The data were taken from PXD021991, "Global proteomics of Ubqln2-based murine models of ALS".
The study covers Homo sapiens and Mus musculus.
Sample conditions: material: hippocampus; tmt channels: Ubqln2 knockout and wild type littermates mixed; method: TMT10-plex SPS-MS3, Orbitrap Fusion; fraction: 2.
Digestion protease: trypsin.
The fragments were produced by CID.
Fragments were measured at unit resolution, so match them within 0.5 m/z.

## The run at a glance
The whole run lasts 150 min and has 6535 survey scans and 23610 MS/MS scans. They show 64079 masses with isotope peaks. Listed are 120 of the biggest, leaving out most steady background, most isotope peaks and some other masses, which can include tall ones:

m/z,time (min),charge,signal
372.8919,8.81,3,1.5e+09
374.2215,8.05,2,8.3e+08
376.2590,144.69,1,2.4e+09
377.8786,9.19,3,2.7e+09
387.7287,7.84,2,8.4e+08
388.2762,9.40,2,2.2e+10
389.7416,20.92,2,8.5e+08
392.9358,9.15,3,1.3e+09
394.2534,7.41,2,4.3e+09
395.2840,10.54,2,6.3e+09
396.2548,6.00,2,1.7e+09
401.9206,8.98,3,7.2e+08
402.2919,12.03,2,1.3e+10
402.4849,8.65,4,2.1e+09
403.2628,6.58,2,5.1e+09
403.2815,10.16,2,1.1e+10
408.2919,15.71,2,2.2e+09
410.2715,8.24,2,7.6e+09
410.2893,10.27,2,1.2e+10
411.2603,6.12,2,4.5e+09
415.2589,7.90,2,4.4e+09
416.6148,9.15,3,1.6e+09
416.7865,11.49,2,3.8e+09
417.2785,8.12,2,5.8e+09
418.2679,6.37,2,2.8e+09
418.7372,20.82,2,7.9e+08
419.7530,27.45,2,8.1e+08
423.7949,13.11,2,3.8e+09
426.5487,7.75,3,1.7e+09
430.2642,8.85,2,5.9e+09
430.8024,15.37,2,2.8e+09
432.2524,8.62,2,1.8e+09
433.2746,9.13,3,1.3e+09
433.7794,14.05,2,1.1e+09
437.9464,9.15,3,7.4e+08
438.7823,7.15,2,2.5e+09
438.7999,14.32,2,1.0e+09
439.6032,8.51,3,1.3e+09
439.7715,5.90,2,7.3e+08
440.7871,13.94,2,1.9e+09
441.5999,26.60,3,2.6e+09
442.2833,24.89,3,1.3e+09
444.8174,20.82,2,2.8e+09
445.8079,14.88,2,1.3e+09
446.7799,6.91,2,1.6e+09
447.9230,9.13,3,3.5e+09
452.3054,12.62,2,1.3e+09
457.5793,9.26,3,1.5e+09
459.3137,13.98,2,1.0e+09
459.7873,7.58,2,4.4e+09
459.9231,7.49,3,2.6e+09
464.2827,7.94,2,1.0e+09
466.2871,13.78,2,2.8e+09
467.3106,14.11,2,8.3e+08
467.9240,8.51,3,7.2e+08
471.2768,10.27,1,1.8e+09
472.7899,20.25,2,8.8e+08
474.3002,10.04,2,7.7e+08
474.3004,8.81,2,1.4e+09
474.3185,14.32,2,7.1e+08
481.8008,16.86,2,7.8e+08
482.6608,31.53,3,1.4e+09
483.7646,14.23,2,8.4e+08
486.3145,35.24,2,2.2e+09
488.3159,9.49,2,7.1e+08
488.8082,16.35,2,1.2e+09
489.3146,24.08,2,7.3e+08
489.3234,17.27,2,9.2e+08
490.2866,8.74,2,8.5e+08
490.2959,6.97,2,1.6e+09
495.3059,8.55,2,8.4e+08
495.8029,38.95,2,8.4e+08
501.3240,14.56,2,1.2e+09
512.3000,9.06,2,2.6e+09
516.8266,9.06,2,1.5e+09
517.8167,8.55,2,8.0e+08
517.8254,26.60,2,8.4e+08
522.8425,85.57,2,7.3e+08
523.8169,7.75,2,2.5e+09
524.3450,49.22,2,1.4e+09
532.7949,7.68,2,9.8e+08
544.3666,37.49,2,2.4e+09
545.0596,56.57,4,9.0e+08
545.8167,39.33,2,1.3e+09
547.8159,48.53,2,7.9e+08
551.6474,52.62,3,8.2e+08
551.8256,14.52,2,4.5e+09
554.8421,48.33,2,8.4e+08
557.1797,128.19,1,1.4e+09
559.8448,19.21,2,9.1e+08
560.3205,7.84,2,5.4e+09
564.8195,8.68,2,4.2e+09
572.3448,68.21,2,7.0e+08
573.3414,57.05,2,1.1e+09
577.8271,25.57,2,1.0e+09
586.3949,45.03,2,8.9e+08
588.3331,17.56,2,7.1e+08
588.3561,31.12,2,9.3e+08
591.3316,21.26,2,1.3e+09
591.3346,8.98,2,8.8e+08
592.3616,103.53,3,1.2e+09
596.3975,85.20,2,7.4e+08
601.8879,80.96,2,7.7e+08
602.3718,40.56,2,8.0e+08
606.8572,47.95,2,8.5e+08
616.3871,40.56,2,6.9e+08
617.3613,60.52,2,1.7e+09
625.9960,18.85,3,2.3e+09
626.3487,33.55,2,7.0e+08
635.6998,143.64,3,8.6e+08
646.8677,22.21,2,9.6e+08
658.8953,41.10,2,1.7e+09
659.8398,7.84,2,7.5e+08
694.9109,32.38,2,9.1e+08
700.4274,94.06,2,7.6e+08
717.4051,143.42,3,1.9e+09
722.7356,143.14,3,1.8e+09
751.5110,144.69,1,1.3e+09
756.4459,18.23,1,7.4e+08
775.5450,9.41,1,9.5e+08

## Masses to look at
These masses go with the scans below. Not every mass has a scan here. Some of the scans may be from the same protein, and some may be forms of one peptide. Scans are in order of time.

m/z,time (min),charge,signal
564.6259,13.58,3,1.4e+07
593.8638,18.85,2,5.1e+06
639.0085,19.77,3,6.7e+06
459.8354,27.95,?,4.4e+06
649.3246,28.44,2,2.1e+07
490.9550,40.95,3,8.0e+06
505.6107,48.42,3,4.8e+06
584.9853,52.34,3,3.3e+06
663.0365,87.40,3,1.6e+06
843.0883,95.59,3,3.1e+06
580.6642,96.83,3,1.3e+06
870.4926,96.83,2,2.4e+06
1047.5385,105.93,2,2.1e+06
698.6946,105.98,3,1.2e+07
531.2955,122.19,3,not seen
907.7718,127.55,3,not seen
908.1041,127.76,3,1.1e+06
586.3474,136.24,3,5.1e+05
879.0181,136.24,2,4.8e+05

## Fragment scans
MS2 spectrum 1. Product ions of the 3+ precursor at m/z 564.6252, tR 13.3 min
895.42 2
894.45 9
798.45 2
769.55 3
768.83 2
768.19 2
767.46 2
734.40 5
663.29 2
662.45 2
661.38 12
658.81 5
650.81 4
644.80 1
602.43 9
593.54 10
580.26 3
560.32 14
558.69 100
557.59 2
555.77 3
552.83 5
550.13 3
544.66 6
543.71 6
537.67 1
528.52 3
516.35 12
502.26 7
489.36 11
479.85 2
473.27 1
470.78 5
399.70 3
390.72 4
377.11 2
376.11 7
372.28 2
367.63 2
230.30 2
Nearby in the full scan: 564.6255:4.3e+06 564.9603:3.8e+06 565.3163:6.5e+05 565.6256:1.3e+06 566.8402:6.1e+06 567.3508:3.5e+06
Labelled peaks:
367.63: b_5++
376.11: y_1
377.11: y_1 isotope
399.70: y_5++
489.36: y_2
516.35: b_7++
543.71: y_8++
558.69: prec-H2O+++
560.32: y_3
593.54: b_9-H2O++
602.43: b_9++
658.81: b_10++
661.38: y_4
662.45: y_4 isotope
734.40: b_5
798.45: y_5
894.45: b_6
895.42: b_6 isotope
Peptide: [+229.1629]-DTC[+57.0215]GAC[+57.0215]HTALK[+229.1629] [99%]
From: Nesprin-1 (Syne1, Q6ZWR6)

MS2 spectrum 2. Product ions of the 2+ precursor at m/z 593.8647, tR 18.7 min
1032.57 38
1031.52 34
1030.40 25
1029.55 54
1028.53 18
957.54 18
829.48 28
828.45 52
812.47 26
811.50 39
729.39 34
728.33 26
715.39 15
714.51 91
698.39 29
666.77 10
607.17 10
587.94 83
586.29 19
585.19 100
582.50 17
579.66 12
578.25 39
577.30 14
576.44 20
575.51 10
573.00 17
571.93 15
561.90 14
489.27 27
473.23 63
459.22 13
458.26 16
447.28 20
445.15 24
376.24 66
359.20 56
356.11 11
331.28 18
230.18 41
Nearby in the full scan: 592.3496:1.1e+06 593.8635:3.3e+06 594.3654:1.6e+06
Labelled peaks:
331.28: a_1
359.20: b_1
376.24: y_1
445.15: a_2
473.23: b_2 or y_2
585.19: prec-H2O++
586.29: b_3
714.51: y_5
715.39: y_5 isotope
811.50: b_6
812.47: b_6 isotope
828.45: y_6
829.48: y_6 isotope
Peptide: [+229.1629]-ENLGAPK[+229.1629] [65%] or [+229.1629]-QDPGAIK[+229.1629] [10%]
From: Transmembrane protein 100 (Tmem100, Q9CQG9), if the peptide is right

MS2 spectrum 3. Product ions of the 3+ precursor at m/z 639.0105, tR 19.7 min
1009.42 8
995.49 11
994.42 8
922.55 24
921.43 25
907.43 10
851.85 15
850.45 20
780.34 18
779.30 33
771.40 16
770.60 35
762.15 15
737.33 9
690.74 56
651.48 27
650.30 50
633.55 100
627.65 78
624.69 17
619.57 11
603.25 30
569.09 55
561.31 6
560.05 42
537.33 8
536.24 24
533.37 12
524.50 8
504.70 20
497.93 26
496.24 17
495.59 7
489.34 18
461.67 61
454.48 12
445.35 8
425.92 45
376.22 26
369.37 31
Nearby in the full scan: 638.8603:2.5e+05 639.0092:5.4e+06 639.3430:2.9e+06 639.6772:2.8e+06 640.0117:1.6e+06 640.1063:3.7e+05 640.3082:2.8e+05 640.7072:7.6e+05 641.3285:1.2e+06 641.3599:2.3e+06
Labelled peaks:
369.37: b_4++
376.22: y_1
425.92: b_5++
454.48: y_5++
461.67: b_6++
495.59: b_7-H2O++
497.93: y_6++
504.70: b_7++
524.50: y_7-H2O++
533.37: y_7++
536.24: y_2
537.33: y_2 isotope
569.09: b_8++
650.30: y_3
651.48: y_3 isotope
690.74: b_10++
737.33: b_4
770.60: b_11++
779.30: y_4
780.34: y_4 isotope
850.45: b_5
907.43: y_5
921.43: b_6
994.42: y_6
Peptide: [+229.1629]-HQELLASQENC[+57.0215]K[+229.1629] [99%]
From: Nesprin-1 (Syne1, Q6ZWR6)

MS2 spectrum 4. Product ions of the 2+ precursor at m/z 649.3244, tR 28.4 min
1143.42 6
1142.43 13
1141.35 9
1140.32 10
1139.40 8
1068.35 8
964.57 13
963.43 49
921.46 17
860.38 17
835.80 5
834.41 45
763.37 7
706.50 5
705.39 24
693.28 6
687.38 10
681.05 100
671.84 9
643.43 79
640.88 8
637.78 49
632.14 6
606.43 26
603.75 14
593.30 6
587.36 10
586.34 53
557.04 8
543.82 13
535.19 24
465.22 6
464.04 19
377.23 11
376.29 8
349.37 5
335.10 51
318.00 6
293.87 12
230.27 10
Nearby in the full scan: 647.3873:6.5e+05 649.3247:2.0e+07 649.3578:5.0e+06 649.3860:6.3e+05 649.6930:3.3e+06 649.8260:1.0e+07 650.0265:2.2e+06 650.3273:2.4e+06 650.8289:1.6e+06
Labelled peaks:
318.00: y_2-NH3
335.10: y_2
349.37: a_1
377.23: b_1
464.04: y_3 or b_2
535.19: b_3
593.30: y_4
606.43: b_4
687.38: b_5-H2O
705.39: b_5
706.50: b_5 isotope
763.37: y_6
834.41: y_7 or b_6
921.46: y_8
963.43: b_7
964.57: b_7 isotope
Peptide: [+229.1629]-FSAAVEEC[+57.0215]R [99%]
From: Nesprin-1 (Syne1, Q6ZWR6)

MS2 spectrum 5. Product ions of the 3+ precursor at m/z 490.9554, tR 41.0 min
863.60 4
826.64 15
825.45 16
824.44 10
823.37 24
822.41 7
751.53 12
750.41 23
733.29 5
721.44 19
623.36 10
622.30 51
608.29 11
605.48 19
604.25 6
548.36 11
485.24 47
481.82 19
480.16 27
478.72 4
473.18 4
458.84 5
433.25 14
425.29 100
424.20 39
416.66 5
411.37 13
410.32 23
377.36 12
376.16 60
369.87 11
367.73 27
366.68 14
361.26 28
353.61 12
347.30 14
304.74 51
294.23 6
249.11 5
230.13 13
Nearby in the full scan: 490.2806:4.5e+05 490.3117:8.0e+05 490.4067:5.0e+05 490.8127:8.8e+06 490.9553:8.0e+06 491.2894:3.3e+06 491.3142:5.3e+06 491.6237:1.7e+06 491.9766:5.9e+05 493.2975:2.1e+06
Labelled peaks:
304.74: b_3++
361.26: b_4++
366.68: y_4-H2O++
376.16: y_1 or y_4++
425.29: b_5++
473.18: y_2-H2O
480.16: b_2
481.82: b_6-H2O++
485.24: prec-H2O+++
548.36: b_7++
604.25: y_3-H2O
608.29: b_3
622.30: y_3
623.36: y_3 isotope
721.44: b_4
733.29: y_4-NH3
750.41: y_4
751.53: y_4 isotope
863.60: y_5
Peptide: [+229.1629]-LHQLQMDK[+229.1629] [99%]
From: Nesprin-1 (Syne1, Q6ZWR6)

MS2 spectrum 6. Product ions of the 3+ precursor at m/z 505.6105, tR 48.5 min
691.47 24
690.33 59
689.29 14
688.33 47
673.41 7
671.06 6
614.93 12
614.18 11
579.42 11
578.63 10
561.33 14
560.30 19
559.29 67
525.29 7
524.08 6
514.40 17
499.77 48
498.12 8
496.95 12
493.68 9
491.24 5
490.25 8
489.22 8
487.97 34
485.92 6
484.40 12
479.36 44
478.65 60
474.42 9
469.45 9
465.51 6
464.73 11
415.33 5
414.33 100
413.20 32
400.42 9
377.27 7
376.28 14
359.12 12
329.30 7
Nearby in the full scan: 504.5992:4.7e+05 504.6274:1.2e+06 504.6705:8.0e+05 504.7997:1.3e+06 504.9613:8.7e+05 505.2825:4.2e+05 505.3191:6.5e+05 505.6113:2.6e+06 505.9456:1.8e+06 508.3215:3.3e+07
Labelled peaks:
359.12: y_3
413.20: y_7++
414.33: b_5++
478.65: b_6++
499.77: prec-H2O+++
514.40: b_7++
559.29: y_5
560.30: y_5 isotope
614.18: b_9++
671.06: b_10++
688.33: y_6
689.29: y_6 isotope
690.33: b_4
691.47: b_4 isotope
Peptide: [+229.1629]-FLAEHEAEALR [99%]
From: Nesprin-1 (Syne1, Q6ZWR6)

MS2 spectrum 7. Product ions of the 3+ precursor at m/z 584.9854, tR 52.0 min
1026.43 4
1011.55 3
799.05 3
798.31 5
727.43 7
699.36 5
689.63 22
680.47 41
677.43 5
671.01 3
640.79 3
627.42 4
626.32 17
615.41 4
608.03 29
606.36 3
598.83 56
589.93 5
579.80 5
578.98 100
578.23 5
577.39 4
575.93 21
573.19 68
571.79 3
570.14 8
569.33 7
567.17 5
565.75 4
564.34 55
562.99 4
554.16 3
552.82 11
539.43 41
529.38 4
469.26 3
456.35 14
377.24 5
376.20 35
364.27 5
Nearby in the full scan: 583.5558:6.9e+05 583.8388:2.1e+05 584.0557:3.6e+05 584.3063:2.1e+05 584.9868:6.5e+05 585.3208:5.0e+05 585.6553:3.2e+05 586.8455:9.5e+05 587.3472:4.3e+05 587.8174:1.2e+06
Labelled peaks:
364.27: y_4++
376.20: y_1
377.24: y_1 isotope
456.35: b_7++
529.38: b_3
539.43: y_2
564.34: b_9++
578.98: prec-H2O+++
598.83: b_10-H2O++
608.03: b_10++
626.32: y_3
627.42: y_3 isotope
680.47: b_11-H2O++
689.63: b_11++
727.43: y_4
798.31: b_6
1026.43: b_8
Peptide: [+229.1629]-TPTGPDLDTSYK[+229.1629] [99%]
From: Nesprin-1 (Syne1, Q6ZWR6)

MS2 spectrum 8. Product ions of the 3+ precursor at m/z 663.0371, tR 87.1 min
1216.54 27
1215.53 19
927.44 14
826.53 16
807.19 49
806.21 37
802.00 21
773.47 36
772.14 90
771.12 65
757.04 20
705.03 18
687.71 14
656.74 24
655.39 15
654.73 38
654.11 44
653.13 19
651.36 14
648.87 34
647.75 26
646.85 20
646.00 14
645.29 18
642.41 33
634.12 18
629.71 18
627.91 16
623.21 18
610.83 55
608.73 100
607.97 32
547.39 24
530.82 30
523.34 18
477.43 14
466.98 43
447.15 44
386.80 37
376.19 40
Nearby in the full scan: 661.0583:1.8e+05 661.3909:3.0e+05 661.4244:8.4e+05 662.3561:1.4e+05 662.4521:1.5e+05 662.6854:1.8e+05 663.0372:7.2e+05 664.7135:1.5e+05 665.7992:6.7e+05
Labelled peaks:
376.19: y_1
386.80: y_5++
447.15: y_2
466.98: y_6++
530.82: y_7++
608.73: b_9++
647.75: b_10-H2O++
656.74: b_10++
771.12: b_12++
772.14: y_5
806.21: b_13++
927.44: b_7
1215.53: b_9
Peptide: [+229.1629]-EEVGGLLQC[+57.0215]PEVAK[+229.1629] [90%]
From: Retinoic acid-induced protein 1 (Rai1, Q61818)

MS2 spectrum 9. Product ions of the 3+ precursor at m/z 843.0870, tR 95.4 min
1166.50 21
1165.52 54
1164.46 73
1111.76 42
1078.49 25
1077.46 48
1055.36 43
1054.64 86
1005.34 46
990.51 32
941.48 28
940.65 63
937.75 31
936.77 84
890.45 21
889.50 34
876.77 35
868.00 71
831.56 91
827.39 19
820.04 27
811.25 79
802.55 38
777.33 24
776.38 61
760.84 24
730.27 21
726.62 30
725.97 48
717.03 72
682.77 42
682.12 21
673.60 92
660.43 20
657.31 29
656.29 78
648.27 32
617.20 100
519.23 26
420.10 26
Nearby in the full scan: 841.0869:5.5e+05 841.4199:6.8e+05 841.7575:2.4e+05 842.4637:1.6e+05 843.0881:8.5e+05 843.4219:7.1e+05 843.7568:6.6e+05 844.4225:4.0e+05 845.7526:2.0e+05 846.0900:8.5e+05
Labelled peaks:
420.10: y_3
519.23: y_4 or b_2
648.27: y_5
656.29: b_3
657.31: b_3 isotope
682.77: b_10++
725.97: b_11++
760.84: b_12-H2O++ or b_12-NH3++
776.38: y_6
777.33: y_6 isotope
820.04: b_13++
876.77: b_14++
889.50: y_7
890.45: y_7 isotope
936.77: y_17++
940.65: b_15++
990.51: y_8
1005.34: y_18++ or b_16++
1054.64: b_17++
1077.46: y_9
1078.49: y_9 isotope
1111.76: b_18++
1164.46: y_10
1165.52: y_10 isotope
Peptide: [+229.1629]-EC[+57.0215]HPPVAETLSSTLQEVNMR [99%]
From: Nesprin-1 (Syne1, Q6ZWR6)

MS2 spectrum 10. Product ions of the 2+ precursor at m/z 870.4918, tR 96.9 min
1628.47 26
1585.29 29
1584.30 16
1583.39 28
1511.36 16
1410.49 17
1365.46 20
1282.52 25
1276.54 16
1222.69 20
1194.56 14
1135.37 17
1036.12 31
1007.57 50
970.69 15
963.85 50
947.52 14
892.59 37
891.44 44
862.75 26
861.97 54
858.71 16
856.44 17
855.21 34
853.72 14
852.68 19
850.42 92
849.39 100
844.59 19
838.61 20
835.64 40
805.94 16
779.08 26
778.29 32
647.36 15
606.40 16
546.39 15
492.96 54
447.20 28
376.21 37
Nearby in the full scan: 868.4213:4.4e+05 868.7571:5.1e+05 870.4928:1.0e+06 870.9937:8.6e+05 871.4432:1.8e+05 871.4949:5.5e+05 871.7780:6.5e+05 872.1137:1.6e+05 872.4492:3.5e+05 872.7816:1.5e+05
Labelled peaks:
376.21: y_1
447.20: y_2
546.39: y_3
606.40: b_3
647.36: y_4
778.29: y_5
849.39: b_5
891.44: y_6
1194.56: b_8
1276.54: b_9-NH3
Peptide: [+229.1629]-TQFQDIMTVAK[+229.1629] [99%]
From: Nesprin-1 (Syne1, Q6ZWR6)

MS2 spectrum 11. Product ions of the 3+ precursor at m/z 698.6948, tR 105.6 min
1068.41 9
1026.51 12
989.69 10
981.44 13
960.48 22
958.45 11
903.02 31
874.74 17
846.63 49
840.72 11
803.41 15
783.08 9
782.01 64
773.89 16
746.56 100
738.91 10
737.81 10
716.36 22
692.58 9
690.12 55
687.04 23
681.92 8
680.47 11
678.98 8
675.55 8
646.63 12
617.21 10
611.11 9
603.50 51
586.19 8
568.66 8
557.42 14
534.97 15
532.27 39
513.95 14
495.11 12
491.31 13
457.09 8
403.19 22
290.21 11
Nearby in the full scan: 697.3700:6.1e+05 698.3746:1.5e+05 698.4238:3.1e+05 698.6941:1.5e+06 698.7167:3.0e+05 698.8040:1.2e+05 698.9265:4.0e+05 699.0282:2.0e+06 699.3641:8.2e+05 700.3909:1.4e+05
Labelled peaks:
568.66: b_8++
611.11: y_11++
617.21: b_9++
646.63: y_12++
690.12: y_13++
716.36: b_4
746.56: y_7
803.41: b_5 or b_13++
958.45: y_9
960.48: b_16++
Peptide: [+229.1629]-FPLESAFDPDVGTNSLR [90%]
From: Protocadherin-10 (PCDH10, Q9P2E7, Homo sapiens)

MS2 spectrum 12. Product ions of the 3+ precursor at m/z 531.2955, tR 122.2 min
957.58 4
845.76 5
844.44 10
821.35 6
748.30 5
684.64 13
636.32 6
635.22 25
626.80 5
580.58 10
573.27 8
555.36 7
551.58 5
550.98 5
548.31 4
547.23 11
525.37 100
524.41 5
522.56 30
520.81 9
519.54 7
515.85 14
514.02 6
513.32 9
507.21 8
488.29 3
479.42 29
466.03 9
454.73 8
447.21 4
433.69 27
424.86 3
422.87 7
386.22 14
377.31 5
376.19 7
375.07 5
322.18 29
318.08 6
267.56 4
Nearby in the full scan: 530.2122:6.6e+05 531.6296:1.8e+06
Labelled peaks:
267.56: y_4++
318.08: y_5++
322.18: y_2
422.87: b_5++
454.73: y_7++
479.42: b_6++
520.81: b_7-H2O++
525.37: prec-H2O+++
555.36: b_3
626.80: b_9-H2O++
635.22: y_5
636.32: y_5 isotope
748.30: y_6
844.44: b_5
957.58: b_6
Peptide: [+229.1629]-ILVEC[+57.0215]LTPDFR [99%]
From: Lipoyl synthase, mitochondrial (Lias, Q99M04)

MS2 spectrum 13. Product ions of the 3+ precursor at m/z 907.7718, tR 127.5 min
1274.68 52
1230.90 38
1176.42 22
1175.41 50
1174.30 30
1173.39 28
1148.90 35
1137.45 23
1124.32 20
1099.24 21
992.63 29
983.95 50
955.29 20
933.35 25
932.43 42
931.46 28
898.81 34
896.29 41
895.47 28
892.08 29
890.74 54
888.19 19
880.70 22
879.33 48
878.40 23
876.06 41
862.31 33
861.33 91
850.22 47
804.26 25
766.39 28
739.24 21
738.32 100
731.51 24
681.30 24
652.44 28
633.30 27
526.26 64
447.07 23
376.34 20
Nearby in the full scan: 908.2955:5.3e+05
Labelled peaks:
376.34: y_4
447.07: y_5
526.26: b_4
633.30: y_6
652.44: b_12++
681.30: y_14++ or b_13++
738.32: b_6
739.24: b_6 isotope
804.26: y_9
861.33: y_10
862.31: y_10 isotope
878.40: a_8
895.47: b_16++
932.43: y_11
933.35: y_11 isotope
992.63: y_21++
1173.39: b_23++
1175.41: y_13
1176.42: y_13 isotope
1230.90: b_25++
Peptide: [+229.1629]-APGAPDPAPGGWGWGWAGGGGWAGGSR [90%]
From: Hyaluronan and proteoglycan link protein 4 (Hapln4, Q80WM4)

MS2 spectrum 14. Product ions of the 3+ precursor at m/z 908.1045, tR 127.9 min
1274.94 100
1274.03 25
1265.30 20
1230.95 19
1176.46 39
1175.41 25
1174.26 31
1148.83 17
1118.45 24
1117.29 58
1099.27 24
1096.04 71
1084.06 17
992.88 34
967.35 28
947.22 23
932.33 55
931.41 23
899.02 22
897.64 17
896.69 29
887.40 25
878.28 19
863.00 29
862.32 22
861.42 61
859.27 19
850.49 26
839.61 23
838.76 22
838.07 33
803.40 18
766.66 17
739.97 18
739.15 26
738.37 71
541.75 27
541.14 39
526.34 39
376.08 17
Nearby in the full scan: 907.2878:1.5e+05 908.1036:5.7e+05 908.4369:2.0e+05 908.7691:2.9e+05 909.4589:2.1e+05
Labelled peaks:
376.08: y_4
526.34: b_4
738.37: b_6
861.42: y_10
862.32: y_10 isotope
931.41: b_17++
932.33: y_11
992.88: y_21++
1117.29: b_11
1230.95: b_25++
1265.30: b_26-H2O++
1274.03: b_26++
Peptide: [+229.1629]-APGAPDPAPGGWGWGWAGGGGWAGGSR isolated at M+1 [90%]
From: Hyaluronan and proteoglycan link protein 4 (Hapln4, Q80WM4)

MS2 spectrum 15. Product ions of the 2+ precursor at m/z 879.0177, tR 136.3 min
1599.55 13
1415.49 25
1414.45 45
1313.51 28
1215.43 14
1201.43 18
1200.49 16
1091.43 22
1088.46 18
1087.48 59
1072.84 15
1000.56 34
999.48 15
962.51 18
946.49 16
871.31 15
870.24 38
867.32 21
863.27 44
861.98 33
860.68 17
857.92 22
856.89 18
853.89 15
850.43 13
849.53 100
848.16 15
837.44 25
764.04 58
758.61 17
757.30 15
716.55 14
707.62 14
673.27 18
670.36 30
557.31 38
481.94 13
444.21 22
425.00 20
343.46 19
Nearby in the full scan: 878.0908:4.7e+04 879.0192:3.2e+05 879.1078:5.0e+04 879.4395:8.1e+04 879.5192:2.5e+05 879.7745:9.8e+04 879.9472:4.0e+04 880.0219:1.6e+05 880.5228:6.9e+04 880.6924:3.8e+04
Labelled peaks:
444.21: y_4 or b_2
557.31: b_3
670.36: b_4
757.30: b_5
870.24: prec-H2O++
999.48: b_7
1000.56: y_8
1087.48: y_9
1088.46: y_9 isotope
1200.49: y_10
1313.51: y_11 or b_9
1414.45: y_12
1415.49: y_12 isotope
Peptide: [+229.1629]-LTLLSNQWQGVIR [99%]
From: Nesprin-1 (Syne1, Q6ZWR6)

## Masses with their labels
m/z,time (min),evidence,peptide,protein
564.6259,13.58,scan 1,[+229.1629]-DTC[+57.0215]GAC[+57.0215]HTALK[+229.1629],Syne1
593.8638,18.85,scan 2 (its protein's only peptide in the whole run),[+229.1629]-ENLGAPK[+229.1629] (uncertain),"Tmem100, if the peptide is right (rests on one peptide)"
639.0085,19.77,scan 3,[+229.1629]-HQELLASQENC[+57.0215]K[+229.1629],Syne1
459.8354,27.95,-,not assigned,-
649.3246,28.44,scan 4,[+229.1629]-FSAAVEEC[+57.0215]R,Syne1
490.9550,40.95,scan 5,[+229.1629]-LHQLQMDK[+229.1629],Syne1
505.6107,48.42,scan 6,[+229.1629]-FLAEHEAEALR,Syne1
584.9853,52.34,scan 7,[+229.1629]-TPTGPDLDTSYK[+229.1629],Syne1
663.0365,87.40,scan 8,[+229.1629]-EEVGGLLQC[+57.0215]PEVAK[+229.1629],Rai1
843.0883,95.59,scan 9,[+229.1629]-EC[+57.0215]HPPVAETLSSTLQEVNMR,Syne1
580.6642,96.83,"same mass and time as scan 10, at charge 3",[+229.1629]-TQFQDIMTVAK[+229.1629],Syne1
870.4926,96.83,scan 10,[+229.1629]-TQFQDIMTVAK[+229.1629],Syne1
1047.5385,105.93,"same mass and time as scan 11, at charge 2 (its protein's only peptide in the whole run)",[+229.1629]-FPLESAFDPDVGTNSLR,PCDH10 (rests on one peptide)
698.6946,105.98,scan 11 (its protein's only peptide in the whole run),[+229.1629]-FPLESAFDPDVGTNSLR,PCDH10 (rests on one peptide)
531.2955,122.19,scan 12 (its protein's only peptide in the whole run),[+229.1629]-ILVEC[+57.0215]LTPDFR,Lias (rests on one peptide)
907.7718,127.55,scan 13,[+229.1629]-APGAPDPAPGGWGWGWAGGGGWAGGSR,Hapln4
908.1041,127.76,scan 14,[+229.1629]-APGAPDPAPGGWGWGWAGGGGWAGGSR isolated at M+1,Hapln4
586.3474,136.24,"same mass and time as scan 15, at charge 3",[+229.1629]-LTLLSNQWQGVIR,Syne1
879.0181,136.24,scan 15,[+229.1629]-LTLLSNQWQGVIR,Syne1

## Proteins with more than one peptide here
- Scans 1, 3, 4, 5, 6, 7, 9, 10 and 15: 9 peptides of Nesprin-1 (Syne1, Q6ZWR6). These scans cover residues 855-866, 1031-1039, 1096-1106, 2817-2827, 3775-3785, 6905-6912, 7203-7222, 7540-7552 and 8363-8374 of its 8799 residues.